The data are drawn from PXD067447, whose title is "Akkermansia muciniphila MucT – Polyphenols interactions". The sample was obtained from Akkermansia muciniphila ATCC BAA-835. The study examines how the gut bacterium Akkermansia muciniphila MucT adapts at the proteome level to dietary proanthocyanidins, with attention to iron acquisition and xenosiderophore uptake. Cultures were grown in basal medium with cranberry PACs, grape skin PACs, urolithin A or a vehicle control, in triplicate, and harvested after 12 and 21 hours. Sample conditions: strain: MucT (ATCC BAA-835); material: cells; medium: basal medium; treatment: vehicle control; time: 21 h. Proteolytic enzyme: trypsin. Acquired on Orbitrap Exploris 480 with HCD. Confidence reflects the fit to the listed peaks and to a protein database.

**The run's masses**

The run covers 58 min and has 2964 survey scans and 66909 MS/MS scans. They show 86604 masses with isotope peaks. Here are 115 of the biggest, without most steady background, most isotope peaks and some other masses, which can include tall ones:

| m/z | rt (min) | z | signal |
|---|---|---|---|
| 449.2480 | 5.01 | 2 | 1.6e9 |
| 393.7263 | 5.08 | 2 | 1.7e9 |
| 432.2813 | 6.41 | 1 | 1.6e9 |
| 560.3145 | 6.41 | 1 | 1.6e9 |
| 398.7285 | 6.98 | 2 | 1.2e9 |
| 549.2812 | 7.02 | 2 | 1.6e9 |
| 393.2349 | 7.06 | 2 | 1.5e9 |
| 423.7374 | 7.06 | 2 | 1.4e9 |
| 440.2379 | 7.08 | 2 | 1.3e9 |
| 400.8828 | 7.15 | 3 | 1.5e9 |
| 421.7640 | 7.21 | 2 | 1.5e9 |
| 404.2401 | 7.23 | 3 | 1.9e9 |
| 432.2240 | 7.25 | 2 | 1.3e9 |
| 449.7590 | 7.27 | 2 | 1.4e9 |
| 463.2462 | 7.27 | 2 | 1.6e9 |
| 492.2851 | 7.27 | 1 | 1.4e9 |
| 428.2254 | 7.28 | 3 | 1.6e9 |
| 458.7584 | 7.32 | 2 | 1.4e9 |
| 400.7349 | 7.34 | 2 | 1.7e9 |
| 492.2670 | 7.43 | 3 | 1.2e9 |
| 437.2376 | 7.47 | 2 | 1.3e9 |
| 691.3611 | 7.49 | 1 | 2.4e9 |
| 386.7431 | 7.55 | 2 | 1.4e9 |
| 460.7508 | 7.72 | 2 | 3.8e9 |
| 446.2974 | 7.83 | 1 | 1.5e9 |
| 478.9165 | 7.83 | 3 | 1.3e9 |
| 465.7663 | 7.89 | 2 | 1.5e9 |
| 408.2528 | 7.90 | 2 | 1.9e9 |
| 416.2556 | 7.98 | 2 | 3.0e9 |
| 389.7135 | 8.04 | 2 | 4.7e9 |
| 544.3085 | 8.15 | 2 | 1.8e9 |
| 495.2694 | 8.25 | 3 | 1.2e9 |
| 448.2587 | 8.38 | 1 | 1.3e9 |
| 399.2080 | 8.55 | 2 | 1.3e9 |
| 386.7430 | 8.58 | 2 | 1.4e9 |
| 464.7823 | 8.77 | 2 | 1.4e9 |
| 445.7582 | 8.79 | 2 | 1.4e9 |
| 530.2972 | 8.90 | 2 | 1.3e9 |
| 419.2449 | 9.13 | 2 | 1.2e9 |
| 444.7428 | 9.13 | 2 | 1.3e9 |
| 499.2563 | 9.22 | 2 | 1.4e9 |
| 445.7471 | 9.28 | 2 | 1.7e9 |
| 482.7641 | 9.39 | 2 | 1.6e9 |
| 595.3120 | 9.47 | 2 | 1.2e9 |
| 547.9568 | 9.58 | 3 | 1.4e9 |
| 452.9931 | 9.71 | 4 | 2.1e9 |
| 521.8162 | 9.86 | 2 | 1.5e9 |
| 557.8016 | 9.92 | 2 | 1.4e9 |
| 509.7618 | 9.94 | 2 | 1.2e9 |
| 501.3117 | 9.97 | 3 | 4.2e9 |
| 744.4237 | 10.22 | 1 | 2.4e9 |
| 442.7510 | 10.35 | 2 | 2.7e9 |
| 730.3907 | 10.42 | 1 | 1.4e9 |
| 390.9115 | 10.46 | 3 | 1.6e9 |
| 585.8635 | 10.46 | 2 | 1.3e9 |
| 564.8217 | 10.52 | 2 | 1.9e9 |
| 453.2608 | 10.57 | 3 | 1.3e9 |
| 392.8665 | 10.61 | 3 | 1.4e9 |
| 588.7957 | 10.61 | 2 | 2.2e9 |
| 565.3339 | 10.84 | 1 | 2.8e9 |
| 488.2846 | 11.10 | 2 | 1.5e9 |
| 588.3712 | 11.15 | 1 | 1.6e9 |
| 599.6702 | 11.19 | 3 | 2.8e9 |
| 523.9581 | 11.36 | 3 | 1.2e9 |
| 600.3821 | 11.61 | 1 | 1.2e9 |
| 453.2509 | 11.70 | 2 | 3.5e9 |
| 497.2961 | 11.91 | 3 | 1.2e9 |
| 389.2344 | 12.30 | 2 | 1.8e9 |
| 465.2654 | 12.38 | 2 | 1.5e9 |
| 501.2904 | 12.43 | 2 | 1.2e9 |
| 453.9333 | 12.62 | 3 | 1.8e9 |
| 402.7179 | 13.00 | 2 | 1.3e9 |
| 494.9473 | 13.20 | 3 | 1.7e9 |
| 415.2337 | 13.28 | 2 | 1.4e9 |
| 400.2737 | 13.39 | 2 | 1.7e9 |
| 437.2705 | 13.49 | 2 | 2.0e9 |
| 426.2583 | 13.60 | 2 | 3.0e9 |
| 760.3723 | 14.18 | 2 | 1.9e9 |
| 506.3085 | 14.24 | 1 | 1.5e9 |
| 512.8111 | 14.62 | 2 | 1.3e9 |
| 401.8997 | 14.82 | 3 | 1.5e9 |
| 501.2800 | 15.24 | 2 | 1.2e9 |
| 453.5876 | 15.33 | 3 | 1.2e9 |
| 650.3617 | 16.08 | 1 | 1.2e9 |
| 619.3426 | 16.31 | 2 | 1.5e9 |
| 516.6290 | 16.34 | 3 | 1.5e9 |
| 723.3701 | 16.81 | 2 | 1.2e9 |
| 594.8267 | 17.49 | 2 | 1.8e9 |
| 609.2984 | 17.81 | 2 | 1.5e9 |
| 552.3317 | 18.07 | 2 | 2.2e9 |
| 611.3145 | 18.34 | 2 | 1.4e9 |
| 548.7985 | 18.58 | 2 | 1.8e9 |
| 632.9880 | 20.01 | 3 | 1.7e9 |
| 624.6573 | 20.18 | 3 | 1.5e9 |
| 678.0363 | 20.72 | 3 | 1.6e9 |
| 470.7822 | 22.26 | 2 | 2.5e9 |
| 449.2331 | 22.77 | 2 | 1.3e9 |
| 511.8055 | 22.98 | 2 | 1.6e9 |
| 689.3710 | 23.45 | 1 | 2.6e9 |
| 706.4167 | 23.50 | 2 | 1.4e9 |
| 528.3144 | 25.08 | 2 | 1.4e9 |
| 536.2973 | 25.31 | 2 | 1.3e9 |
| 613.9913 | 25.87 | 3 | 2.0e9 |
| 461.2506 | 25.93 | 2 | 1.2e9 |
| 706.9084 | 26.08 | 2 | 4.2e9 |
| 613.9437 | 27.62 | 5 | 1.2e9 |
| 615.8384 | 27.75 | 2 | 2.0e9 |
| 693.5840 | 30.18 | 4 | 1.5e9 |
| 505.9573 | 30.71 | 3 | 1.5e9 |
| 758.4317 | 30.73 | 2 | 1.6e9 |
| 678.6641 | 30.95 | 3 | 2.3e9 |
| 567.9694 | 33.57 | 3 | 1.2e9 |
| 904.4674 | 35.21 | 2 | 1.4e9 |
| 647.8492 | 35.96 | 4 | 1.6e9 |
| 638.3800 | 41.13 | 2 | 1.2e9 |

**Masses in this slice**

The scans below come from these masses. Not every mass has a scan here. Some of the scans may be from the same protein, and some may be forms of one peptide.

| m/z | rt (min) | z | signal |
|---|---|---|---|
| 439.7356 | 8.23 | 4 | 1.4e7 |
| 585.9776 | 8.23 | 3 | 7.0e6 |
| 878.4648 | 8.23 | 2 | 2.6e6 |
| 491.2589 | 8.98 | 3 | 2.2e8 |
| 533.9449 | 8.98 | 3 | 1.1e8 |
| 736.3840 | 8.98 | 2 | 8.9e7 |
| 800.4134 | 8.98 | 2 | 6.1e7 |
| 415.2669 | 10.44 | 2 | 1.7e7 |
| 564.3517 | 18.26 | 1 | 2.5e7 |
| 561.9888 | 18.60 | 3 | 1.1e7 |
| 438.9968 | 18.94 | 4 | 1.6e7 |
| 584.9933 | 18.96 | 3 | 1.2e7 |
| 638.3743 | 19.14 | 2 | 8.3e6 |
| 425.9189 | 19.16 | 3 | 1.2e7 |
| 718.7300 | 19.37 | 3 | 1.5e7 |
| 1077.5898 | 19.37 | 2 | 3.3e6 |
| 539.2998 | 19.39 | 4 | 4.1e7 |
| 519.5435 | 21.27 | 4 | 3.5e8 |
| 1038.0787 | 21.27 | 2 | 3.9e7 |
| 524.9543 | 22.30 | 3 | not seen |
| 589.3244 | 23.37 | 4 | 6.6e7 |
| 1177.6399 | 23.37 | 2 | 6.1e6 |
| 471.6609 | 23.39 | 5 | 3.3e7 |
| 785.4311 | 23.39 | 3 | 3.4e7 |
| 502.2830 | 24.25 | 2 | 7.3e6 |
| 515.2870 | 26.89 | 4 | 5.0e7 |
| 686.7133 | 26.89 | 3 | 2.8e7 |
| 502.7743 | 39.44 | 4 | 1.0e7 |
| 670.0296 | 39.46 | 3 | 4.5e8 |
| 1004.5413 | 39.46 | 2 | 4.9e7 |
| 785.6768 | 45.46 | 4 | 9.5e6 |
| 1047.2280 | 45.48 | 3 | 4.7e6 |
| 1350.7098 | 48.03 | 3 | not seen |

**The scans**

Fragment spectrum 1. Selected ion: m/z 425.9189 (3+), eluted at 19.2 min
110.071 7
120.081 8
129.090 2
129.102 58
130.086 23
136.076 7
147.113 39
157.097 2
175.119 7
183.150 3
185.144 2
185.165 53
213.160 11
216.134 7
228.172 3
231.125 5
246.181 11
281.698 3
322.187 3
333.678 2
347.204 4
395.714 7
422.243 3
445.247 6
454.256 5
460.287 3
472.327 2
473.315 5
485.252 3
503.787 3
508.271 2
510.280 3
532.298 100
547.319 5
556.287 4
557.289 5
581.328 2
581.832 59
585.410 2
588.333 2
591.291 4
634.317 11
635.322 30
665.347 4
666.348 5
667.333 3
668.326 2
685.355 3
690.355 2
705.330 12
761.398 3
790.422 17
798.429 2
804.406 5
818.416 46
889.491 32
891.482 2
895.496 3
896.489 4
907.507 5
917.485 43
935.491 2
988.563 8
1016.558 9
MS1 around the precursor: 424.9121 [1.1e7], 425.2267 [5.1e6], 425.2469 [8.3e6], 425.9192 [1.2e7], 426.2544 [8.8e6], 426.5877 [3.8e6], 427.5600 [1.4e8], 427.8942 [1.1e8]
Assigned peaks: 147.113 is y1, 246.181 is y2, 588.333 is y6, 907.507 is y8, 454.256 is y8^2, 503.787 is y9^2, 532.298 is y10^2, 581.832 is y11^2, 213.160 is b2, 917.485 is b9, 129.102 is y1-H2O, 130.086 is y1-NH3, 228.172 is y2-H2O, 889.491 is y8-H2O, 445.247 is y8-H2O^2, 988.563 is y9-H2O, 185.165 is a2, 157.097 is VG internal, 136.076 is immonium Y
Suggested sequence: IVGVYRDGGLVK
Assignment confidence: 99%
Source protein: 30S ribosomal protein S1 (Amuc_0247, B2UME1)

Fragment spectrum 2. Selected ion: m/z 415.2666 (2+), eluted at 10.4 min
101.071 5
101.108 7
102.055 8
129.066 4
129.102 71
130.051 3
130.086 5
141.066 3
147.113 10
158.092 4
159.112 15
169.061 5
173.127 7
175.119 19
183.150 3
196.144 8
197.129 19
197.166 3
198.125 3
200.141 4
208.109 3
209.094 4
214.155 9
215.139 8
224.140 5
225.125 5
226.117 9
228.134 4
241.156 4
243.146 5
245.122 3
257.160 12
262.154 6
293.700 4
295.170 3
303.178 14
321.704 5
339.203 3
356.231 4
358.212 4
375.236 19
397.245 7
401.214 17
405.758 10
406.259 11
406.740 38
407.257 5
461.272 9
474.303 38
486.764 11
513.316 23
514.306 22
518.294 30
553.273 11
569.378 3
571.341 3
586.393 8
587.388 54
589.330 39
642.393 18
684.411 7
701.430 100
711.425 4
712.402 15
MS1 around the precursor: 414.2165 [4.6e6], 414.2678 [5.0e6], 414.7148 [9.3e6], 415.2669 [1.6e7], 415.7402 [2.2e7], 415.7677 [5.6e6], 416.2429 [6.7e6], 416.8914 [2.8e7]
Assigned peaks: 175.119 is y1, 262.154 is y2, 375.236 is y3, 474.303 is y4, 587.388 is y5, 701.430 is y6, 243.146 is b2, 356.231 is b3, 158.092 is y1-NH3, 245.122 is y2-NH3, 358.212 is y3-NH3, 569.378 is y5-H2O, 684.411 is y6-NH3, 226.117 is b2-NH3, 339.203 is b3-NH3, 101.108 is a1, 406.259 is precursor-H2O^2
Suggested sequence: KNIVLSR
Assignment confidence: 99%
Source protein: 30S ribosomal protein S1 (Amuc_0247, B2UME1)

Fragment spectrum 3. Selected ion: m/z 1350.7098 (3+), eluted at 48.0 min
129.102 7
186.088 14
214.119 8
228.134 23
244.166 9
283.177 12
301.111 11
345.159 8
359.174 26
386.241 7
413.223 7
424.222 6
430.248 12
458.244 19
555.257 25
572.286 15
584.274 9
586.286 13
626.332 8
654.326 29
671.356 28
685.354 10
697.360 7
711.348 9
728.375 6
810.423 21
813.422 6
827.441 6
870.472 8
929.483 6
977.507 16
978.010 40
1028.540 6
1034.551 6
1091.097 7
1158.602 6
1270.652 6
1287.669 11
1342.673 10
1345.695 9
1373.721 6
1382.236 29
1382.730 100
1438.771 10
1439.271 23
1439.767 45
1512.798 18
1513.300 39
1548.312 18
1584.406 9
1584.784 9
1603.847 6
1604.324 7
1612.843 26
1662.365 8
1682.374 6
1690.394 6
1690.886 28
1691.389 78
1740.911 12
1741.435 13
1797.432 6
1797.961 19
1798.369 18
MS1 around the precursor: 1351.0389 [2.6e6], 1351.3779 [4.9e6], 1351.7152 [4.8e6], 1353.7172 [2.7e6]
Assigned peaks: 586.286 is y4, 685.354 is y5, 870.472 is y7, 977.507 is y16^2, 1382.236 is y24^2, 1438.771 is y25^2, 1690.394 is y30^2, 228.134 is b3, 359.174 is b4, 458.244 is b5, 572.286 is b6, 671.356 is b7, 728.375 is b8, 827.441 is b9, 1287.669 is b13, 129.102 is y1-H2O, 1373.721 is y24-NH3^2, 555.257 is b6-NH3, 654.326 is b7-NH3, 711.348 is b8-NH3, 810.423 is b9-NH3, 1270.652 is b13-NH3, 430.248 is a5, 345.159 is MVN internal, 1439.271 is y25^2 13C, 1439.767 is y25^2 13C2
Suggested sequence: GGLMVNVGVEAFLPGSQVDIIPPRDLNEYVGKVYEFK
Assignment confidence: 90%
Source protein: 30S ribosomal protein S1 (Amuc_0247, B2UME1)

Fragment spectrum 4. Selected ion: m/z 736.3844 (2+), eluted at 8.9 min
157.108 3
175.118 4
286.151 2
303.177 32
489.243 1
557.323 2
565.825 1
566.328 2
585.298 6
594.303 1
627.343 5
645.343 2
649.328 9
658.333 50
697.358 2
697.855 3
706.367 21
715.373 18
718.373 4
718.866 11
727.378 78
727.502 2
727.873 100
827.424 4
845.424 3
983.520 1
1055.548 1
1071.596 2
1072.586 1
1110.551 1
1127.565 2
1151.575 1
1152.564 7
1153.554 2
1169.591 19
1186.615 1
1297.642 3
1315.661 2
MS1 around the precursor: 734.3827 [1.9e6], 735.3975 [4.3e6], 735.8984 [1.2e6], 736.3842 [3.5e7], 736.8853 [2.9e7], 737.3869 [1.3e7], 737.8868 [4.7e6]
Assigned peaks: 175.118 is y1, 303.177 is y2, 489.243 is y4, 645.343 is y5, 845.424 is y7, 1186.615 is y10, 1315.661 is y11, 658.333 is y11^2, 286.151 is b2, 627.343 is b5, 827.424 is b7, 983.520 is b8, 1169.591 is b10, 585.298 is b10^2, 1297.642 is b11, 649.328 is b11^2, 157.108 is y1-H2O, 1151.575 is b10-H2O, 1152.564 is b10-NH3, 727.378 is precursor-H2O^2, 727.873 is precursor-NH3^2
Suggested sequence: REVIEAERADQR
Assignment confidence: 99%
Source protein: 30S ribosomal protein S1 (Amuc_0247, B2UME1)

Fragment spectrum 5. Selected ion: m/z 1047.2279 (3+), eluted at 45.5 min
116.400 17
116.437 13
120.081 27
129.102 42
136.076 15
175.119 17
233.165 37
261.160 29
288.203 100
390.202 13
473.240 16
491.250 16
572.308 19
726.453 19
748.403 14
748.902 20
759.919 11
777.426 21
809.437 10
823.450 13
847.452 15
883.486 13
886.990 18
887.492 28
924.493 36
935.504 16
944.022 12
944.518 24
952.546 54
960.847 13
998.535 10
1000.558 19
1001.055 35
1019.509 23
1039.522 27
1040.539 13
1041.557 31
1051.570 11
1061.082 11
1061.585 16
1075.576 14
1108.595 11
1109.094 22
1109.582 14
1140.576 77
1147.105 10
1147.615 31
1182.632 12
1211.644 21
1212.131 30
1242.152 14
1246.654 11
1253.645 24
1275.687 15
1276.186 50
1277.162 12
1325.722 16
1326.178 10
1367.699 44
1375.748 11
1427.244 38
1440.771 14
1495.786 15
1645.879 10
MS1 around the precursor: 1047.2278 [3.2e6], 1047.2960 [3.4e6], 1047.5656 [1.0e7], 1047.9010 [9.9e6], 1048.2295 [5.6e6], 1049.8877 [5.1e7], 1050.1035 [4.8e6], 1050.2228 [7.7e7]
Assigned peaks: 175.119 is y1, 288.203 is y2, 777.426 is y7, 924.493 is y8, 1039.522 is y9, 1140.576 is y10, 1253.645 is y11, 1367.699 is y12, 1495.786 is y13, 748.403 is y13^2, 1061.082 is y19^2, 1147.105 is y21^2, 1211.644 is y22^2, 1275.687 is y23^2, 1375.748 is y25^2, 261.160 is b2, 390.202 is b3, 491.250 is b4, 847.452 is b7, 1019.509 is b9, 1147.615 is b10, 1246.654 is b11, 886.990 is b16^2, 944.022 is b17^2, 1000.558 is b18^2, 1108.595 is b20^2, 1109.582 is y20-H2O^2, 473.240 is b4-H2O, 572.308 is b5-H2O, 935.504 is b17-NH3^2, 233.165 is a2, 1041.557 is precursor-NH3^3, 120.081 is immonium F, 748.902 is y13^2 13C, 887.492 is b16^2 13C, 944.518 is b17^2 13C, 1001.055 is b18^2 13C, 1061.585 is y19^2 13C, 1109.094 is b20^2 13C
Suggested sequence: FLETVKEGDKVEGIVKNITDFGAFVDLR
Assignment confidence: 50%
Not ruled out: FLETVKEGDKVEGLVKNITDFGAFVDLR (50%)
Source protein: 30S ribosomal protein S1 (Amuc_0247, B2UME1)

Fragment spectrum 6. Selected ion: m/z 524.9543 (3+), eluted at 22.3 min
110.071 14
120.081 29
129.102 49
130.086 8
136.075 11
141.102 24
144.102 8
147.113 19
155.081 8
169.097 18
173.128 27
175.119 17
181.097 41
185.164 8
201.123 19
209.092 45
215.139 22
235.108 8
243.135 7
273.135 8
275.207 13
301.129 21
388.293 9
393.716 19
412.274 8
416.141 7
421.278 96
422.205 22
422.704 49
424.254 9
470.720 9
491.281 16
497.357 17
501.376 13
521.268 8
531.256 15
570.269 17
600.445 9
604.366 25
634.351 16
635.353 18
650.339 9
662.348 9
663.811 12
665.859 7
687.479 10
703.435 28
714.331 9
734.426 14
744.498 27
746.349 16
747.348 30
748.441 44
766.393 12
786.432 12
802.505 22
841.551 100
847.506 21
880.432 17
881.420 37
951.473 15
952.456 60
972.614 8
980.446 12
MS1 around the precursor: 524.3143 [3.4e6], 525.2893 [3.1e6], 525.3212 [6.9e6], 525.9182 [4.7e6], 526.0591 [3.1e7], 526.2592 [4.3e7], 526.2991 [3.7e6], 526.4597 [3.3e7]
Assigned peaks: 147.113 is y1, 491.281 is y4, 604.366 is y5, 703.435 is y6, 802.505 is y7, 972.614 is y9, 665.859 is y12^2, 243.135 is b2, 129.102 is y1-H2O, 130.086 is y1-NH3, 951.473 is b9-H2O, 952.456 is b9-NH3, 215.139 is a2
Suggested sequence: LENDEGIVVLSKEK
Assignment confidence: 98%
Source protein: 30S ribosomal protein S1 (Amuc_0247, B2UME1)

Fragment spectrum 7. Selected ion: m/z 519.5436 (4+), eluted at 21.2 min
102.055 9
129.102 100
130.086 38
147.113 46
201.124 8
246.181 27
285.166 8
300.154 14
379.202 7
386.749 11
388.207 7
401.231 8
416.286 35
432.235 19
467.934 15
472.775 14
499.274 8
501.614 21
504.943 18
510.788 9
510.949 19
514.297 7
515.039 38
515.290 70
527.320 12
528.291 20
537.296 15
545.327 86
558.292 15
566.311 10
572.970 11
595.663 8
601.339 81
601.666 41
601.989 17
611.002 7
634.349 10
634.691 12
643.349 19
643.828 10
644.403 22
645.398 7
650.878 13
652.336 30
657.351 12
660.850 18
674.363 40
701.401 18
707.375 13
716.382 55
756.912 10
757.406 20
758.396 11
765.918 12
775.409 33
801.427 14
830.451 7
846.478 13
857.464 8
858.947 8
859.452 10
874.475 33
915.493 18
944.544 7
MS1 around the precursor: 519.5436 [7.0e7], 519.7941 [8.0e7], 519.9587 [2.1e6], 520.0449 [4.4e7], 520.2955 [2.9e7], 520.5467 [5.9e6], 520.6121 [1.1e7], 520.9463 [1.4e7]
Assigned peaks: 147.113 is y1, 246.181 is y2, 416.286 is y4, 644.403 is y6, 386.749 is y7^2, 944.544 is y9, 472.775 is y9^2, 537.296 is y10^2, 601.339 is y11^2, 401.231 is y11^3, 650.878 is y12^2, 701.401 is y13^2, 467.934 is y13^3, 285.166 is b2, 432.235 is b3, 545.327 is b4, 674.363 is b5, 775.409 is b6, 388.207 is b6^2, 874.475 is b7, 566.311 is b9^2, 652.336 is b11^2, 716.382 is b12^2, 765.918 is b13^2, 510.949 is b13^3, 858.947 is b15^2, 572.970 is b15^3, 915.493 is b16^2, 129.102 is y1-H2O, 130.086 is y1-NH3, 527.320 is y5-H2O, 528.291 is b4-NH3, 757.406 is b6-H2O, 379.202 is b6-H2O^2, 643.828 is b11-NH3^2, 707.375 is b12-H2O^2, 756.912 is b13-H2O^2, 846.478 is a7, 515.039 is precursor-H2O^4, 515.290 is precursor-NH3^4, 201.124 is TV internal, 300.154 is EGI internal, 102.055 is immonium E, 859.452 is b15^2 13C
Suggested sequence: QRFLETVKEGDKVEGIVK
Assignment confidence: 50%
Not ruled out: QRFLETVKEGDKVEGLVK (50%)
Source protein: 30S ribosomal protein S1 (Amuc_0247, B2UME1)

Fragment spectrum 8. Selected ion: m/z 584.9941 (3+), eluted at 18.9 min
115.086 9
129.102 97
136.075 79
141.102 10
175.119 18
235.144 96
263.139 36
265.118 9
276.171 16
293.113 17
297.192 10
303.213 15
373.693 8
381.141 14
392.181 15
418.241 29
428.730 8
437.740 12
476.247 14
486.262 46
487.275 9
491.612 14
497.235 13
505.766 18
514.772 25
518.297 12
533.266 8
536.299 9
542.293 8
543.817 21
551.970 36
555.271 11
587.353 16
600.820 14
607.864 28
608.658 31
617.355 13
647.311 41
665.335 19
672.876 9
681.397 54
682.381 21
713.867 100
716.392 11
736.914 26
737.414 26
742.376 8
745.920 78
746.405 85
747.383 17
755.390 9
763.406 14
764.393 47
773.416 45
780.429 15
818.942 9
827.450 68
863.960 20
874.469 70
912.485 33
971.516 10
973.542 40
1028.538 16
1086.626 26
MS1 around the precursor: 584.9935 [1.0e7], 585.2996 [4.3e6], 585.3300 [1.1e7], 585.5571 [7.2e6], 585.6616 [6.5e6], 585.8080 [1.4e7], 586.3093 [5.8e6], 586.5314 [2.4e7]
Assigned peaks: 303.213 is y2, 418.241 is y3, 533.266 is y4, 647.311 is y5, 373.693 is y6^2, 874.469 is y7, 437.740 is y7^2, 973.542 is y8, 487.275 is y8^2, 1086.626 is y9, 543.817 is y9^2, 607.864 is y10^2, 681.397 is y11^2, 745.920 is y12^2, 827.450 is y13^2, 551.970 is y13^3, 263.139 is b2, 392.181 is b3, 780.429 is b6, 129.102 is y1-H2O, 736.914 is y12-H2O^2, 818.942 is y13-NH3^2, 763.406 is b6-NH3, 235.144 is a2, 265.118 is YE-CO internal, 276.171 is FK internal, 293.113 is YE internal, 518.297 is EFKI internal, 136.075 is immonium Y, 737.414 is y12-H2O^2 13C
Suggested sequence: VYEFKIVKVNDDRK
Assignment confidence: 99%
Source protein: 30S ribosomal protein S1 (Amuc_0247, B2UME1)
Probable co-eluting peptide: AAGPTGEADIIR (2+, m/z 585.81): 175.119 is y1, 587.353 is y5, 716.392 is y6, 773.416 is y7, 971.516 is y9, 1028.538 is y10

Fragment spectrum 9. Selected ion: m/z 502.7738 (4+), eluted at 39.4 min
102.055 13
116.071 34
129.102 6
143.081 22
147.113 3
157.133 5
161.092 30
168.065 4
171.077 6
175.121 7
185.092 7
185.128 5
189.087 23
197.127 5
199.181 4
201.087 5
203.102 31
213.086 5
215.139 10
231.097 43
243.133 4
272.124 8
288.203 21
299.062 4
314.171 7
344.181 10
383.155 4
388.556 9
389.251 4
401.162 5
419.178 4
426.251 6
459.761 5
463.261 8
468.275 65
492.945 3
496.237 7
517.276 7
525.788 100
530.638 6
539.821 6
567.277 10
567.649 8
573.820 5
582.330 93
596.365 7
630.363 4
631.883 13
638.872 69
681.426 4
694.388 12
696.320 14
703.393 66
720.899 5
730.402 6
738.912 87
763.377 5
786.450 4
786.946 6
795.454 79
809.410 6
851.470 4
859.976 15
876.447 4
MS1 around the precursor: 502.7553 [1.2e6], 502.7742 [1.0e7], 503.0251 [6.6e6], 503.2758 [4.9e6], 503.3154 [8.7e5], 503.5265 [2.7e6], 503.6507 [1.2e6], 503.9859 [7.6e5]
Assigned peaks: 175.121 is y1, 288.203 is y2, 468.275 is y7^2, 525.788 is y8^2, 582.330 is y9^2, 388.556 is y9^3, 638.872 is y10^2, 426.251 is y10^3, 703.393 is y11^2, 738.912 is y12^2, 492.945 is y12^3, 795.454 is y13^2, 530.638 is y13^3, 859.976 is y14^2, 189.087 is b2, 419.178 is b4, 459.761 is y7-NH3^2, 517.276 is y8-NH3^2, 573.820 is y9-NH3^2, 630.363 is y10-NH3^2, 694.388 is y11-H2O^2, 730.402 is y12-NH3^2, 786.450 is y13-H2O^2, 786.946 is y13-NH3^2, 851.470 is y14-NH3^2, 171.077 is b2-H2O, 272.124 is b3-H2O, 161.092 is a2, 157.133 is LA-CO internal, 185.092 is TT-H2O internal, 185.128 is LA internal, 201.087 is AE internal, 203.102 is TT internal, 213.086 is TE-H2O internal, 215.139 is EL-CO internal, 231.097 is TE internal, 243.133 is EL internal, 314.171 is ELA internal, 344.181 is TEL internal, 102.055 is immonium E
Suggested sequence: STTELAELIDSKFRELR
Assignment confidence: 99%
Source protein: 30S ribosomal protein S1 (Amuc_0247, B2UME1)

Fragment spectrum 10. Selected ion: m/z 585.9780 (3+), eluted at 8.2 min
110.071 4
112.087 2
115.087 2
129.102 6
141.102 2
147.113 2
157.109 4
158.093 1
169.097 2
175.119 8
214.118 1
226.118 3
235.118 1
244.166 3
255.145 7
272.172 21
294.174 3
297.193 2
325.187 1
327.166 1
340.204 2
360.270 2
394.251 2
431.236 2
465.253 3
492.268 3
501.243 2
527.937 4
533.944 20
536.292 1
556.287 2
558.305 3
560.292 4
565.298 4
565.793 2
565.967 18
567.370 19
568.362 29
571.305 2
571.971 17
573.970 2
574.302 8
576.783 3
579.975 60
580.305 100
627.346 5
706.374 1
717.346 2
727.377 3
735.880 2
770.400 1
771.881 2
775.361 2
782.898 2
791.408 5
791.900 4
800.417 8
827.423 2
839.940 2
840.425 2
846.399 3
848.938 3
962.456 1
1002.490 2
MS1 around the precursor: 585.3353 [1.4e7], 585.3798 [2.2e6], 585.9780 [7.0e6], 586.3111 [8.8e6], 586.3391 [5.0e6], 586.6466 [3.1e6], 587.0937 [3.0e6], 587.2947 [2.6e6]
Compared with scan 4, the neutral mass is about 284.16 Da heavier. The peaks in common include scan 4's b5, b7 and y1. Shifted by that mass, divided by the ion's charge: scan 4's b10^2 to 727.377 (b12^2 here), b11^2 to 791.408 (b13^2 here), y11^2 to 800.417 (y13^2 here).
Assigned peaks: 175.119 is y1, 294.174 is y4^2, 465.253 is y7^2, 565.298 is y9^2, 735.880 is y12^2, 800.417 is y13^2, 533.944 is y13^3, 627.346 is b5, 827.423 is b7, 492.268 is b8^2, 727.377 is b12^2, 791.408 is b13^2, 157.109 is y1-H2O, 158.093 is y1-NH3, 556.287 is y9-H2O^2, 791.900 is y13-NH3^2, 576.783 is b10-NH3^2, 782.898 is b13-NH3^2, 579.975 is precursor-H2O^3, 580.305 is precursor-NH3^3, 112.087 is immonium R-NH3
Suggested sequence: REVIEAERADQRQR
Assignment confidence: 98%
Source protein: 30S ribosomal protein S1 (Amuc_0247, B2UME1)

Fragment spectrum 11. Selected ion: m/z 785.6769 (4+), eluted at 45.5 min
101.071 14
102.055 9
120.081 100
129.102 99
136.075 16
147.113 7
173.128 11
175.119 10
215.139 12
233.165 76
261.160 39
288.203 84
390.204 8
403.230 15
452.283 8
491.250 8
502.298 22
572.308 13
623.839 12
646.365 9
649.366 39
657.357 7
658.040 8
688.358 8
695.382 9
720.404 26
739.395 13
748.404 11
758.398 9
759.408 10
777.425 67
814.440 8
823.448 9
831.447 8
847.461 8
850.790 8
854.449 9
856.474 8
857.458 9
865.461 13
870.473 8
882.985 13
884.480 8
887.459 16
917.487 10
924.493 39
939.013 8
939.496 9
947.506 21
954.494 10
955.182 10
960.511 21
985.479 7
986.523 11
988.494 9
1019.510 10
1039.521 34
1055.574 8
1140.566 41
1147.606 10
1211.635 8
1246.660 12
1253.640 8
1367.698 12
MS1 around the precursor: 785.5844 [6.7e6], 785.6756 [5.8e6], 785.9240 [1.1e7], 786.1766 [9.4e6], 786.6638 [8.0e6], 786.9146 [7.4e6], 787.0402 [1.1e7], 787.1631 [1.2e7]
Assigned peaks: 175.119 is y1, 288.203 is y2, 403.230 is y3, 502.298 is y4, 649.366 is y5, 720.404 is y6, 777.425 is y7, 924.493 is y8, 1039.521 is y9, 1140.566 is y10, 1367.698 is y12, 748.404 is y13^2, 882.985 is y16^2, 947.506 is y17^2, 1211.635 is y22^2, 850.790 is y23^3, 917.487 is y25^3, 960.511 is y26^3, 261.160 is b2, 390.204 is b3, 491.250 is b4, 847.461 is b7, 1019.510 is b9, 1147.606 is b10, 1246.660 is b11, 623.839 is b11^2, 688.358 is b12^2, 739.395 is b20^3, 759.408 is y7-H2O, 572.308 is b5-H2O, 887.459 is b8-NH3, 233.165 is a2, 215.139 is IT internal, 102.055 is immonium E, 120.081 is immonium F
Suggested sequence: FLETVKEGDKVEGIVKNITDFGAFVDLR
Assignment confidence: 50%
Not ruled out: FLETVKEGDKVEGLVKNITDFGAFVDLR (50%)
Source protein: 30S ribosomal protein S1 (Amuc_0247, B2UME1)

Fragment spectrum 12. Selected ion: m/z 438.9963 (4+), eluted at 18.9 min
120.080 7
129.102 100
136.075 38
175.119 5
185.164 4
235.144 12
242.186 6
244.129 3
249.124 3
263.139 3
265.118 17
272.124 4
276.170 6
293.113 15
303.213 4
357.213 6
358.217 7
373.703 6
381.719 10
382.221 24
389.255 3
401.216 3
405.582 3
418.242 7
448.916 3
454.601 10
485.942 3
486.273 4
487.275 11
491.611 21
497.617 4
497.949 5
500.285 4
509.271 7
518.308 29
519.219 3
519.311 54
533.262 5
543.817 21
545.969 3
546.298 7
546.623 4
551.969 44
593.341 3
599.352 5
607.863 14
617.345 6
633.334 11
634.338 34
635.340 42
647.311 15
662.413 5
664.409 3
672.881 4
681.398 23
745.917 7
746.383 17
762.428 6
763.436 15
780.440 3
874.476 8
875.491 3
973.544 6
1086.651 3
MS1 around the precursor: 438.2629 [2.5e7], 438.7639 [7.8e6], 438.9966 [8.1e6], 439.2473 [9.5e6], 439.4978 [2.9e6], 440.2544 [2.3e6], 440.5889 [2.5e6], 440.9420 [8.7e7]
Same neutral mass as scan 8, at another charge and at about the same time. Shared peaks include scan 8's y7, y8, y8^2, y9^2, y10^2, y11^2, y12^2 and y13^3.
Assigned peaks: 303.213 is y2, 418.242 is y3, 533.262 is y4, 647.311 is y5, 746.383 is y6, 874.476 is y7, 973.544 is y8, 487.275 is y8^2, 543.817 is y9^2, 607.863 is y10^2, 405.582 is y10^3, 681.398 is y11^2, 454.601 is y11^3, 745.917 is y12^2, 497.617 is y12^3, 551.969 is y13^3, 263.139 is b2, 780.440 is b6, 129.102 is y1-H2O, 401.216 is y3-NH3, 599.352 is y10-NH3^2, 672.881 is y11-NH3^2, 762.428 is b6-H2O, 235.144 is a2, 389.255 is FKI internal, 120.080 is immonium F, 136.075 is immonium Y, 497.949 is y12^3 13C
Suggested sequence: VYEFKIVKVNDDRK
Assignment confidence: 99%
Source protein: 30S ribosomal protein S1 (Amuc_0247, B2UME1)

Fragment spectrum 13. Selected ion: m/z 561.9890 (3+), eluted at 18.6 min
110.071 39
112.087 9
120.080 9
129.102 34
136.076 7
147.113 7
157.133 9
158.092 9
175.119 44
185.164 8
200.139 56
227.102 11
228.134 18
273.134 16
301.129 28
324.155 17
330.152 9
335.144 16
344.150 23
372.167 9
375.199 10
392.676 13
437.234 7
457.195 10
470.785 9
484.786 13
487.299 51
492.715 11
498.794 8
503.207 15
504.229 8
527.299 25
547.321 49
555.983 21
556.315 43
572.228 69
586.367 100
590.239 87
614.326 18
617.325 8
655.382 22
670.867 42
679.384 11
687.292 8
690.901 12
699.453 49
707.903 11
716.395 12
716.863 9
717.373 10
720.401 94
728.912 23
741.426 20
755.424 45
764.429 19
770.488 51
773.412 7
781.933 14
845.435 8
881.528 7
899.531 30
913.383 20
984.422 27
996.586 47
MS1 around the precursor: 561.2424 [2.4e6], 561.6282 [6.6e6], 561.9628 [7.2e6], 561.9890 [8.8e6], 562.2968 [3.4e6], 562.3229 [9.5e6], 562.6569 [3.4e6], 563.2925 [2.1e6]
Assigned peaks: 175.119 is y1, 375.199 is y3, 617.325 is y5, 716.395 is y6, 845.435 is y7, 679.384 is y11^2, 728.912 is y12^2, 228.134 is b2, 484.786 is b8^2, 655.382 is b11^2, 690.901 is b12^2, 755.424 is b13^2, 158.092 is y1-NH3, 614.326 is y10-NH3^2, 670.867 is y11-NH3^2, 720.401 is y12-NH3^2, 200.139 is a2, 555.983 is precursor-H2O^3, 556.315 is precursor-NH3^3, 112.087 is immonium R-NH3
Suggested sequence: NIVLSRREVIEAER
Assignment confidence: 99%
Source protein: 30S ribosomal protein S1 (Amuc_0247, B2UME1)
Probable co-eluting peptide: HYAMSPPEAIVSRPK (3+, m/z 561.63): 147.113 is y1, 301.129 is b2, 372.167 is b3, 487.299 is y4, 503.207 is b4, 586.367 is y5, 590.239 is b5, 687.292 is b6, 699.453 is y6, 770.488 is y7, 899.531 is y8, 913.383 is b8, 984.422 is b9, 996.586 is y9

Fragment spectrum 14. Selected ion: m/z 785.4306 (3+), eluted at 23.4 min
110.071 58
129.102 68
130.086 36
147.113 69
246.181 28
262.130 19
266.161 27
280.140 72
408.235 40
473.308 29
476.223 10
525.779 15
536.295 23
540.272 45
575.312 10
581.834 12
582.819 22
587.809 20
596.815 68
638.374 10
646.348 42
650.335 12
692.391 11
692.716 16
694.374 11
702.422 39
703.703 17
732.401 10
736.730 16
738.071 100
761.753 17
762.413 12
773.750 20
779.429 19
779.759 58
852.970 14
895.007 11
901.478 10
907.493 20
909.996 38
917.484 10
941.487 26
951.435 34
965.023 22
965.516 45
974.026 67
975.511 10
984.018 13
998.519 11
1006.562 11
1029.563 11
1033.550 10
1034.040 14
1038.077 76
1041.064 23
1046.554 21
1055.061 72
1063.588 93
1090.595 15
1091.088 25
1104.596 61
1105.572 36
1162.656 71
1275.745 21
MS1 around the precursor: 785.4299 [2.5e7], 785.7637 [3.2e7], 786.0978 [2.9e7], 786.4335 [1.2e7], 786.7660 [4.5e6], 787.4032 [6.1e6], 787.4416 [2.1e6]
Relative to scan 1, this peptide measures about 1078.54 Da heavier. Shared peaks include scan 1's y1, y2, y8 and y11^2.
Assigned peaks: 147.113 is y1, 246.181 is y2, 473.308 is y5, 907.493 is y8, 1006.562 is y9, 1063.588 is y10, 1162.656 is y11, 581.834 is y11^2, 1275.745 is y12, 638.374 is y12^2, 702.422 is y13^2, 852.970 is y15^2, 909.996 is y16^2, 974.026 is y17^2, 1038.077 is y18^2, 738.071 is y19^3, 761.753 is y20^3, 280.140 is b3, 408.235 is b4, 536.295 is b5, 650.335 is b6, 951.435 is b8, 476.223 is b8^2, 540.272 is b9^2, 596.815 is b10^2, 646.348 is b11^2, 941.487 is b16^2, 998.519 is b18^2, 1055.061 is b19^2, 1104.596 is b20^2, 129.102 is y1-H2O, 130.086 is y1-NH3, 1046.554 is y10-NH3, 901.478 is y16-NH3^2, 965.023 is y17-H2O^2, 965.516 is y17-NH3^2, 1029.563 is y18-NH3^2, 262.130 is b3-H2O, 587.809 is b10-H2O^2, 779.429 is precursor-H2O^3, 779.759 is precursor-NH3^3, 266.161 is HK internal, 110.071 is immonium H
Suggested sequence: AAHKQNWDKIVGVYRDGGLVK
Assignment confidence: 99%
Source protein: 30S ribosomal protein S1 (Amuc_0247, B2UME1)

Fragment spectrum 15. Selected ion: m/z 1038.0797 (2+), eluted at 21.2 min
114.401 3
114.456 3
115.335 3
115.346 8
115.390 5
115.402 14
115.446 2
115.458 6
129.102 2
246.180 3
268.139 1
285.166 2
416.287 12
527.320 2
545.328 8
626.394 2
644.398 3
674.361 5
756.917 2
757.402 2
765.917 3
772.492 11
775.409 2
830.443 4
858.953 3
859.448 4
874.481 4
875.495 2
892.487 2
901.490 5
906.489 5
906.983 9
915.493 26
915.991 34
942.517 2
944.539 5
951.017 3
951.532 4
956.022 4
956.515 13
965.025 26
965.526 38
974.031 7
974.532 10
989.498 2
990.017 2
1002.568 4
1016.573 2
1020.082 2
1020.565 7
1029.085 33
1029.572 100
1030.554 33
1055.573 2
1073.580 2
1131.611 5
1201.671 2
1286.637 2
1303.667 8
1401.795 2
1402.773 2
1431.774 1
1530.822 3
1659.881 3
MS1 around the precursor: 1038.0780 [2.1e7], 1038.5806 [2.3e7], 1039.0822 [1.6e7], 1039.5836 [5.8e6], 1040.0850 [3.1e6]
Assigned peaks: 246.180 is y2, 416.287 is y4, 644.398 is y6, 772.492 is y7, 944.539 is y9, 1073.580 is y10, 1201.671 is y11, 1401.795 is y13, 974.031 is y17^2, 285.166 is b2, 545.328 is b4, 674.361 is b5, 775.409 is b6, 874.481 is b7, 1002.568 is b8, 1131.611 is b9, 1303.667 is b11, 1431.774 is b12, 1530.822 is b13, 765.917 is b13^2, 1659.881 is b14, 830.443 is b14^2, 858.953 is b15^2, 915.493 is b16^2, 965.025 is b17^2, 129.102 is y1-H2O, 527.320 is y5-H2O, 626.394 is y6-H2O, 1055.573 is y10-H2O, 965.526 is y17-NH3^2, 268.139 is b2-NH3, 757.402 is b6-H2O, 1286.637 is b11-NH3, 756.917 is b13-H2O^2, 906.489 is b16-H2O^2, 906.983 is b16-NH3^2, 956.022 is b17-H2O^2, 956.515 is b17-NH3^2, 1029.085 is precursor-H2O^2, 1029.572 is precursor-NH3^2, 859.448 is b15^2 13C, 915.991 is b16^2 13C, 974.532 is y17^2 13C
Suggested sequence: QRFLETVKEGDKVEGIVK
Assignment confidence: 50%
Not ruled out: QRFLETVKEGDKVEGLVK (50%)
Source protein: 30S ribosomal protein S1 (Amuc_0247, B2UME1)

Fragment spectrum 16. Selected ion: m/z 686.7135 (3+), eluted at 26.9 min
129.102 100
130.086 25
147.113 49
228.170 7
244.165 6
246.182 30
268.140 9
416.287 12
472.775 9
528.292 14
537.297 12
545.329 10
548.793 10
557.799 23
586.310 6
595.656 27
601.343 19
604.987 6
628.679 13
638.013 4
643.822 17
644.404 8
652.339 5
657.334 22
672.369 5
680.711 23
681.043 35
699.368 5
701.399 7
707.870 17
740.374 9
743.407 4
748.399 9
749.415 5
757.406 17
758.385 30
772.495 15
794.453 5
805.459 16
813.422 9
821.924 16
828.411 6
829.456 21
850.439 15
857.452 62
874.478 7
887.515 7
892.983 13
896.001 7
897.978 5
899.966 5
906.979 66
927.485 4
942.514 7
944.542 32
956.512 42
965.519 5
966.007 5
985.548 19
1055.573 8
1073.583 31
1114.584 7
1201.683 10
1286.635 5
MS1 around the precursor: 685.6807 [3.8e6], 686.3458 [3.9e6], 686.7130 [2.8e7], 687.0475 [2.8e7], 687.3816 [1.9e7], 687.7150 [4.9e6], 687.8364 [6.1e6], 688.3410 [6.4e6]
Assigned peaks: 147.113 is y1, 246.182 is y2, 416.287 is y4, 545.329 is y5, 644.404 is y6, 772.495 is y7, 887.515 is y8, 944.542 is y9, 472.775 is y9^2, 1073.583 is y10, 537.297 is y10^2, 1201.683 is y11, 601.343 is y11^2, 701.399 is y13^2, 896.001 is y16^2, 268.140 is b2, 528.292 is b4, 657.334 is b5, 758.385 is b6, 857.452 is b7, 985.548 is b8, 1114.584 is b9, 557.799 is b9^2, 586.310 is b10^2, 1286.635 is b11, 643.822 is b11^2, 707.870 is b12^2, 757.406 is b13^2, 821.924 is b14^2, 850.439 is b15^2, 906.979 is b16^2, 956.512 is b17^2, 129.102 is y1-H2O, 130.086 is y1-NH3, 228.170 is y2-H2O, 1055.573 is y10-H2O, 740.374 is b6-H2O, 548.793 is b9-H2O^2, 748.399 is b13-H2O^2, 897.978 is b16-H2O^2, 829.456 is a7, 680.711 is precursor-H2O^3, 681.043 is precursor-NH3^3
Suggested sequence: (-17.03)-QRFLETVKEGDKVEGIVK
Assignment confidence: 50%
Not ruled out: (-17.03)-QRFLETVKEGDKVEGLVK (50%)
Source protein: 30S ribosomal protein S1 (Amuc_0247, B2UME1)

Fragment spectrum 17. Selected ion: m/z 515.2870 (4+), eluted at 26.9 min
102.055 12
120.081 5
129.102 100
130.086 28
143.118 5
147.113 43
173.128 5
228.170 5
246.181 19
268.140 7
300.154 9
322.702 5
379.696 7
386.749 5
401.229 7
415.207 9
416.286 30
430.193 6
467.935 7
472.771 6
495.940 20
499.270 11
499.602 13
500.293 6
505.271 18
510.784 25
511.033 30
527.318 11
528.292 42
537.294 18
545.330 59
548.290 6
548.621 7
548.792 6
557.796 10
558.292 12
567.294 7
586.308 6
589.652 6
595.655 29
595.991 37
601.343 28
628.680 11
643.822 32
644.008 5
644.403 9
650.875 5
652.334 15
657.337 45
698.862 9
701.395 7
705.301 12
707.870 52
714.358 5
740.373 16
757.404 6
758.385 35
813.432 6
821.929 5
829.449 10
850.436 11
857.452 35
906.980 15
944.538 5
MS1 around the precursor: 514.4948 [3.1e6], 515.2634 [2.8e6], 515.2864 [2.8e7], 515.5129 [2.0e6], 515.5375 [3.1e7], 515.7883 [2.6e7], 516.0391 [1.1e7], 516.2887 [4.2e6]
Assigned peaks: 147.113 is y1, 246.181 is y2, 416.286 is y4, 545.330 is y5, 644.403 is y6, 322.702 is y6^2, 386.749 is y7^2, 944.538 is y9, 472.771 is y9^2, 537.294 is y10^2, 601.343 is y11^2, 401.229 is y11^3, 650.875 is y12^2, 701.395 is y13^2, 467.935 is y13^3, 268.140 is b2, 415.207 is b3, 528.292 is b4, 657.337 is b5, 758.385 is b6, 379.696 is b6^2, 857.452 is b7, 557.796 is b9^2, 586.308 is b10^2, 643.822 is b11^2, 707.870 is b12^2, 757.404 is b13^2, 505.271 is b13^3, 821.929 is b14^2, 548.290 is b14^3, 850.436 is b15^2, 567.294 is b15^3, 906.980 is b16^2, 129.102 is y1-H2O, 130.086 is y1-NH3, 228.170 is y2-H2O, 527.318 is y5-H2O, 740.373 is b6-H2O, 548.792 is b9-H2O^2, 698.862 is b12-H2O^2, 510.784 is precursor-H2O^4, 511.033 is precursor-NH3^4, 300.154 is EGI internal, 430.193 is KEGD internal, 102.055 is immonium E, 120.081 is immonium F, 548.621 is b14^3 13C
Suggested sequence: (-17.03)-QRFLETVKEGDKVEGIVK
Assignment confidence: 50%
Not ruled out: (-17.03)-QRFLETVKEGDKVEGLVK (50%)
Source protein: 30S ribosomal protein S1 (Amuc_0247, B2UME1)

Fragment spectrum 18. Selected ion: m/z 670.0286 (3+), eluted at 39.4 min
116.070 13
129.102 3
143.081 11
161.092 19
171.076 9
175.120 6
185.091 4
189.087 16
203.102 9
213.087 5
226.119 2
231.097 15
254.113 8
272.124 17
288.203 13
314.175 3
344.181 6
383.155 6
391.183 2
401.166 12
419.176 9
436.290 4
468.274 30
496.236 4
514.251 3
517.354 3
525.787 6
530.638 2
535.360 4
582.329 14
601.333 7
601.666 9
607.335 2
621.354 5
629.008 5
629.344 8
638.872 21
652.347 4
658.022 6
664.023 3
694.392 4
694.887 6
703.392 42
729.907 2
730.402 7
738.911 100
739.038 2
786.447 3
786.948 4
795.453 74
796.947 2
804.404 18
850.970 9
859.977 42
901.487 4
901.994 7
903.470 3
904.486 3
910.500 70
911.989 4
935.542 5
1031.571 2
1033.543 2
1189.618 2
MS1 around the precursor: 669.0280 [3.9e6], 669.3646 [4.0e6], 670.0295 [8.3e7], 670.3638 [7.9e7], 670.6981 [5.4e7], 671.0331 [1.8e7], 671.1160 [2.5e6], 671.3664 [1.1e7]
Same neutral mass as scan 9, in a different charge state and at about the same time. Shared peaks include scan 9's y7^2, y8^2, y9^2, y10^2, y11^2, y12^2, y13^2 and y14^2.
Assigned peaks: 175.120 is y1, 288.203 is y2, 935.542 is y7, 468.274 is y7^2, 525.787 is y8^2, 582.329 is y9^2, 638.872 is y10^2, 703.392 is y11^2, 738.911 is y12^2, 795.453 is y13^2, 859.977 is y14^2, 910.500 is y15^2, 607.335 is y15^3, 189.087 is b2, 419.176 is b4, 1033.543 is y8-NH3, 694.392 is y11-H2O^2, 729.907 is y12-H2O^2, 730.402 is y12-NH3^2, 786.447 is y13-H2O^2, 850.970 is y14-H2O^2, 901.487 is y15-H2O^2, 171.076 is b2-H2O, 272.124 is b3-H2O, 401.166 is b4-H2O, 514.251 is b5-H2O, 161.092 is a2, 391.183 is a4, 664.023 is precursor-H2O^3, 185.091 is TT-H2O internal, 203.102 is TT internal, 213.087 is TE-H2O internal, 231.097 is TE internal, 344.181 is TEL internal, 694.887 is y11-H2O^2 13C, 786.948 is y13-H2O^2 13C, 901.994 is y15-H2O^2 13C
Suggested sequence: STTELAELIDSKFRELR
Assignment confidence: 99%
Source protein: 30S ribosomal protein S1 (Amuc_0247, B2UME1)

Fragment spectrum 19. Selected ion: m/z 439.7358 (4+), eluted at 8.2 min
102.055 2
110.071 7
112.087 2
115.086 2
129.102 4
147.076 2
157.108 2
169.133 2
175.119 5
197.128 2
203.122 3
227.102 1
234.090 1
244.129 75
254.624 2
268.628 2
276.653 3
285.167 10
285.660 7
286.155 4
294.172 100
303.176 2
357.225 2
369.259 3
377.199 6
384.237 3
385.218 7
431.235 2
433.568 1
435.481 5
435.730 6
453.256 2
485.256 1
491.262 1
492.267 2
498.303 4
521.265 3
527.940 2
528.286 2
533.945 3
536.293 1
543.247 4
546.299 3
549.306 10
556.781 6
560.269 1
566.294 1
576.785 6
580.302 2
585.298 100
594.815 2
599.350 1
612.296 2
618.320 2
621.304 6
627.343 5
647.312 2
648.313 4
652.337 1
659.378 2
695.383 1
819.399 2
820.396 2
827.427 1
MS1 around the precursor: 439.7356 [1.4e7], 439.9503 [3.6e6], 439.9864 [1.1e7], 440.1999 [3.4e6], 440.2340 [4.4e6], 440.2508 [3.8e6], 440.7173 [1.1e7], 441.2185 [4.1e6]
The same neutral mass as scan 10, in a different charge state and at about the same time. Shared peaks include that scan's b5, b7, b8^2, y1, y4^2 and y13^3.
Assigned peaks: 175.119 is y1, 303.176 is y2, 294.172 is y4^2, 377.199 is y9^3, 533.945 is y13^3, 385.218 is b3, 498.303 is b4, 627.343 is b5, 827.427 is b7, 492.267 is b8^2, 585.298 is b10^2, 485.256 is b12^3, 527.940 is b13^3, 157.108 is y1-H2O, 285.167 is y2-H2O, 285.660 is y4-NH3^2, 521.265 is y8-NH3^2, 556.781 is y9-NH3^2, 621.304 is y10-NH3^2, 576.785 is b10-NH3^2, 357.225 is a3, 599.350 is a5, 435.481 is precursor-NH3^4, 102.055 is immonium E, 112.087 is immonium R-NH3, 435.730 is precursor-NH3^4 13C
Suggested sequence: REVIEAERADQRQR
Assignment confidence: 99%
Source protein: 30S ribosomal protein S1 (Amuc_0247, B2UME1)

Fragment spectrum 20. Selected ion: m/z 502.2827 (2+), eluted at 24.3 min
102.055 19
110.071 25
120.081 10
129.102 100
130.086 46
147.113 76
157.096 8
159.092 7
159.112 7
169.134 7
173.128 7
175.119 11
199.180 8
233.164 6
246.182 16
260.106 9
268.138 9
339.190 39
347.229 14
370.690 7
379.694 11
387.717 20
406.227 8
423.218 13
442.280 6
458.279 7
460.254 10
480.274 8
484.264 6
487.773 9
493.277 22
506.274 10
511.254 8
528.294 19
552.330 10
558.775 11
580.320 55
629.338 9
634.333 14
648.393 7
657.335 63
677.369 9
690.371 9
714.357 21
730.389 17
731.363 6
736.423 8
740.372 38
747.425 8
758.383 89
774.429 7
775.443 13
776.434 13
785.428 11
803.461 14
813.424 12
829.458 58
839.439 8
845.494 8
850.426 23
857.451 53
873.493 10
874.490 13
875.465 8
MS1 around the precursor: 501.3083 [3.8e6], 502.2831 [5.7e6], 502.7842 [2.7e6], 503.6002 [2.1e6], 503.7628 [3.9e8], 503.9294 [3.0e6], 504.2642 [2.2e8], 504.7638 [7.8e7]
Assigned peaks: 147.113 is y1, 246.182 is y2, 347.229 is y3, 736.423 is y6, 268.138 is b2, 528.294 is b4, 657.335 is b5, 758.383 is b6, 379.694 is b6^2, 857.451 is b7, 129.102 is y1-H2O, 130.086 is y1-NH3, 740.372 is b6-H2O, 370.690 is b6-H2O^2, 839.439 is b7-H2O, 629.338 is a5, 730.389 is a6, 829.458 is a7, 493.277 is precursor-H2O^2, 102.055 is immonium E, 120.081 is immonium F
Suggested sequence: (-17.03)-QRFLETVK
Assignment confidence: 99%
Source protein: 30S ribosomal protein S1 (Amuc_0247, B2UME1)

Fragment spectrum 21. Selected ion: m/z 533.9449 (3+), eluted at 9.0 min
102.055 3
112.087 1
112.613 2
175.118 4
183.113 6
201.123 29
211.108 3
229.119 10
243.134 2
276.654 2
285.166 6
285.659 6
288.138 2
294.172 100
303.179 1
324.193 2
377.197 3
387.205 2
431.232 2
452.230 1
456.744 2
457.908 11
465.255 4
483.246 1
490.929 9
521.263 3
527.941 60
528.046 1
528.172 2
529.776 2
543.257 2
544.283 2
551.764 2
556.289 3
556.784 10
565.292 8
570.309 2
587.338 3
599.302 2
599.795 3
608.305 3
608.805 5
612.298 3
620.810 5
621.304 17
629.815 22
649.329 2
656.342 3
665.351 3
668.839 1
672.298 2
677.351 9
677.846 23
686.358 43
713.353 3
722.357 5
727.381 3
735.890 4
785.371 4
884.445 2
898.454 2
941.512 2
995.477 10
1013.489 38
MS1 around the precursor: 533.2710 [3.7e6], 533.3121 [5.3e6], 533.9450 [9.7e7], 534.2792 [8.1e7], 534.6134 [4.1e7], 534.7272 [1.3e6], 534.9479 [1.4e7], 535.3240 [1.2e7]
Relative to scan 10, this peptide measures about 156.10 Da lighter. Recurring here: scan 10's y1, y4^2, y7^2, y9^2 and y12^2. Moved by the same mass, divided by the ion's charge: scan 10's b12^2 to 649.329 (b11^2 here), b13^2 to 713.353 (b12^2 here).
Assigned peaks: 175.118 is y1, 303.179 is y2, 587.338 is y4, 294.172 is y4^2, 387.205 is y6^2, 465.255 is y7^2, 529.776 is y8^2, 565.292 is y9^2, 629.815 is y10^2, 686.358 is y11^2, 457.908 is y11^3, 735.890 is y12^2, 490.929 is y12^3, 229.119 is b2, 898.454 is b8, 1013.489 is b9, 649.329 is b11^2, 713.353 is b12^2, 285.166 is y2-H2O, 570.309 is y4-NH3, 285.659 is y4-NH3^2, 456.744 is y7-NH3^2, 521.263 is y8-NH3^2, 556.289 is y9-H2O^2, 556.784 is y9-NH3^2, 620.810 is y10-H2O^2, 621.304 is y10-NH3^2, 677.351 is y11-H2O^2, 677.846 is y11-NH3^2, 727.381 is y12-NH3^2, 211.108 is b2-H2O, 324.193 is b3-H2O, 995.477 is b9-H2O, 102.055 is a1, 201.123 is a2, 527.941 is precursor-H2O^3, 243.134 is IE internal, 112.087 is immonium R-NH3
Suggested sequence: EVIEAERADQRQR
Assignment confidence: 99%
Source protein: 30S ribosomal protein S1 (Amuc_0247, B2UME1)

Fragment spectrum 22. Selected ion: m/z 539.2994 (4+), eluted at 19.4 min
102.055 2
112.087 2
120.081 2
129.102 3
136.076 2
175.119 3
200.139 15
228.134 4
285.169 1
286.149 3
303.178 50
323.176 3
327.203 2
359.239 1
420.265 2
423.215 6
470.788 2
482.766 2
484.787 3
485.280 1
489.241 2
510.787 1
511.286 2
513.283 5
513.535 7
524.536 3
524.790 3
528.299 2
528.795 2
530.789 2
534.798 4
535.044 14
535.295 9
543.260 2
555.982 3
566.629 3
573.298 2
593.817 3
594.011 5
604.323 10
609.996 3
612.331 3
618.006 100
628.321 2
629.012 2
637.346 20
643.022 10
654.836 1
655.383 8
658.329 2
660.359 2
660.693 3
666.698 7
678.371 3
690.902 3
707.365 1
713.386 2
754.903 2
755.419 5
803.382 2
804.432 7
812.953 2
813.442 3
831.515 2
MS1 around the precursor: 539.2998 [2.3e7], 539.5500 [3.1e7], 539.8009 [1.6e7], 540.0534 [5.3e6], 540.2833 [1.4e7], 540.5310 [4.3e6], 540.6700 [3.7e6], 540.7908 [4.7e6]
Relative to scan 13, this peptide measures about 470.22 Da heavier. Recurring here: scan 13's b2, b8^2, b11^2, b12^2, b13^2 and y1.
Assigned peaks: 175.119 is y1, 303.178 is y2, 489.241 is y4, 323.176 is y5^2, 423.215 is y7^2, 593.817 is y10^2, 658.329 is y11^2, 609.996 is y15^3, 643.022 is y16^3, 510.787 is y17^4, 228.134 is b2, 327.203 is b3, 420.265 is b7^2, 484.787 is b8^2, 655.383 is b11^2, 690.902 is b12^2, 755.419 is b13^2, 555.982 is b14^3, 618.006 is b16^3, 660.693 is b17^3, 285.169 is y2-H2O, 286.149 is y2-NH3, 628.321 is y5-NH3, 200.139 is a2, 534.798 is precursor-H2O^4, 535.044 is precursor-NH3^4, 102.055 is immonium E, 112.087 is immonium R-NH3, 535.295 is precursor-NH3^4 13C
Suggested sequence: NIVLSRREVIEAERADQR
Assignment confidence: 99%
Source protein: 30S ribosomal protein S1 (Amuc_0247, B2UME1)

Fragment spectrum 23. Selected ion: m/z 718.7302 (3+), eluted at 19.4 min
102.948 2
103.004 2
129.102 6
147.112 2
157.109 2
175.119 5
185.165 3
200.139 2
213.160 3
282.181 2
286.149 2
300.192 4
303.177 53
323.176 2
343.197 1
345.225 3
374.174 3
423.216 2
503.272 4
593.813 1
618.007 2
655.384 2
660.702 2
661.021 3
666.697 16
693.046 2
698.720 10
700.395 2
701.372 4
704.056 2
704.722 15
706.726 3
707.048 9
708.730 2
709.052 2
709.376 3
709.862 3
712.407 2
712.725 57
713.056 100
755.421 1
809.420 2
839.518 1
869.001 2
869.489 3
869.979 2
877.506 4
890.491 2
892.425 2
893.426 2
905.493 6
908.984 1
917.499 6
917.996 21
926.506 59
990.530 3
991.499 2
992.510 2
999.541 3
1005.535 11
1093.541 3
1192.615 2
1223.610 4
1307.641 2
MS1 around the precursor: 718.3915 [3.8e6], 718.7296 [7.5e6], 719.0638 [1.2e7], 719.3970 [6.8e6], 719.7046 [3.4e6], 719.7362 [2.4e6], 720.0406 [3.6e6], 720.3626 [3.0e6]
The same neutral mass as scan 22, in a different charge state and at about the same time. Recurring here: that scan's b11^2, b13^2, y1, y2, y5^2, y7^2 and y10^2.
Assigned peaks: 175.119 is y1, 303.177 is y2, 323.176 is y5^2, 423.216 is y7^2, 593.813 is y10^2, 839.518 is b7, 655.384 is b11^2, 755.421 is b13^2, 869.001 is b15^2, 926.506 is b16^2, 990.530 is b17^2, 157.109 is y1-H2O, 286.149 is y2-NH3, 905.493 is y15-H2O^2, 917.499 is b16-H2O^2, 917.996 is b16-NH3^2, 200.139 is a2, 712.725 is precursor-H2O^3, 713.056 is precursor-NH3^3
Suggested sequence: NIVLSRREVIEAERADQR
Assignment confidence: 90%
Source protein: 30S ribosomal protein S1 (Amuc_0247, B2UME1)
Probable co-eluting peptide: LVSMPVAEGGYGKK (2+, m/z 718.39): 147.112 is y1, 213.160 is b2, 300.192 is b3, 809.420 is y8, 1005.535 is y10, 1223.610 is y12

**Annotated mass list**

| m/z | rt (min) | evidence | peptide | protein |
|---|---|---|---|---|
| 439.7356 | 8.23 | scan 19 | REVIEAERADQRQR | 30S ribosomal protein S1 (B2UME1) |
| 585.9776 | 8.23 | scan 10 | REVIEAERADQRQR | 30S ribosomal protein S1 (B2UME1) |
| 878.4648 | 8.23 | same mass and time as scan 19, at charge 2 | REVIEAERADQRQR | 30S ribosomal protein S1 (B2UME1) |
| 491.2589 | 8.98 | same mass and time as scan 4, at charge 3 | REVIEAERADQR | 30S ribosomal protein S1 (B2UME1) |
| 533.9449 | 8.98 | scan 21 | EVIEAERADQRQR | 30S ribosomal protein S1 (B2UME1) |
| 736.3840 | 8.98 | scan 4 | REVIEAERADQR | 30S ribosomal protein S1 (B2UME1) |
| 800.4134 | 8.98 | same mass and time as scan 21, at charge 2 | EVIEAERADQRQR | 30S ribosomal protein S1 (B2UME1) |
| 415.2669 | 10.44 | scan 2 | KNIVLSR | 30S ribosomal protein S1 (B2UME1) |
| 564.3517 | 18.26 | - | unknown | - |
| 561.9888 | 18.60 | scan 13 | NIVLSRREVIEAER | 30S ribosomal protein S1 (B2UME1) |
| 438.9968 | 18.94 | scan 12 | VYEFKIVKVNDDRK | 30S ribosomal protein S1 (B2UME1) |
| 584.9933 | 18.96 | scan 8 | VYEFKIVKVNDDRK | 30S ribosomal protein S1 (B2UME1) |
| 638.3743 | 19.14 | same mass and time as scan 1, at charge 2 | IVGVYRDGGLVK | 30S ribosomal protein S1 (B2UME1) |
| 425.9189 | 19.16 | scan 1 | IVGVYRDGGLVK | 30S ribosomal protein S1 (B2UME1) |
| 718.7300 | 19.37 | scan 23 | NIVLSRREVIEAERADQR | 30S ribosomal protein S1 (B2UME1) |
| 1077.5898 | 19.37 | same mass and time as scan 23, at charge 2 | NIVLSRREVIEAERADQR | 30S ribosomal protein S1 (B2UME1) |
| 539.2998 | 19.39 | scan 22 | NIVLSRREVIEAERADQR | 30S ribosomal protein S1 (B2UME1) |
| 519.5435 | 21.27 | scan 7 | QRFLETVKEGDKVEGIVK (I or L uncertain) | 30S ribosomal protein S1 (B2UME1) |
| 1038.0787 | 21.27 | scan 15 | QRFLETVKEGDKVEGIVK (I or L uncertain) | 30S ribosomal protein S1 (B2UME1) |
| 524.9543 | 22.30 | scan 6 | LENDEGIVVLSKEK | 30S ribosomal protein S1 (B2UME1) |
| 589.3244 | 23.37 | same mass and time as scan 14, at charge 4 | AAHKQNWDKIVGVYRDGGLVK | 30S ribosomal protein S1 (B2UME1) |
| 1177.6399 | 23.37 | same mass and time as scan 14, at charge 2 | AAHKQNWDKIVGVYRDGGLVK | 30S ribosomal protein S1 (B2UME1) |
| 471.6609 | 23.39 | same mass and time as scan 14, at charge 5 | AAHKQNWDKIVGVYRDGGLVK | 30S ribosomal protein S1 (B2UME1) |
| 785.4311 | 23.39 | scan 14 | AAHKQNWDKIVGVYRDGGLVK | 30S ribosomal protein S1 (B2UME1) |
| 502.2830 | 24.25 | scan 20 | (-17.03)-QRFLETVK | 30S ribosomal protein S1 (B2UME1) |
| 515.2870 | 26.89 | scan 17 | (-17.03)-QRFLETVKEGDKVEGIVK (I or L uncertain) | 30S ribosomal protein S1 (B2UME1) |
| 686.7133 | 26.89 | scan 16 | (-17.03)-QRFLETVKEGDKVEGIVK (I or L uncertain) | 30S ribosomal protein S1 (B2UME1) |
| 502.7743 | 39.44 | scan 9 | STTELAELIDSKFRELR | 30S ribosomal protein S1 (B2UME1) |
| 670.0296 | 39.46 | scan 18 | STTELAELIDSKFRELR | 30S ribosomal protein S1 (B2UME1) |
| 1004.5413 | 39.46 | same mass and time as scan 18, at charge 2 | STTELAELIDSKFRELR | 30S ribosomal protein S1 (B2UME1) |
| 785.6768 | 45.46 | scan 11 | FLETVKEGDKVEGIVKNITDFGAFVDLR (I or L uncertain) | 30S ribosomal protein S1 (B2UME1) |
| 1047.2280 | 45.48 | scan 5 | FLETVKEGDKVEGIVKNITDFGAFVDLR (I or L uncertain) | 30S ribosomal protein S1 (B2UME1) |
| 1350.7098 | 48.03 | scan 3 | GGLMVNVGVEAFLPGSQVDIIPPRDLNEYVGKVYEFK | 30S ribosomal protein S1 (B2UME1) |

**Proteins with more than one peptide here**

- Scans 1, 2, 3, 4, 5, 6, 7, 8, 9, 10, 11, 12, 13, 14, 15, 16, 17, 18, 19, 20, 21, 22 and 23: 15 peptides of 30S ribosomal protein S1 (Amuc_0247, B2UME1). These scans cover residues 2-18, 70-104 and 113-206 of its 562 residues.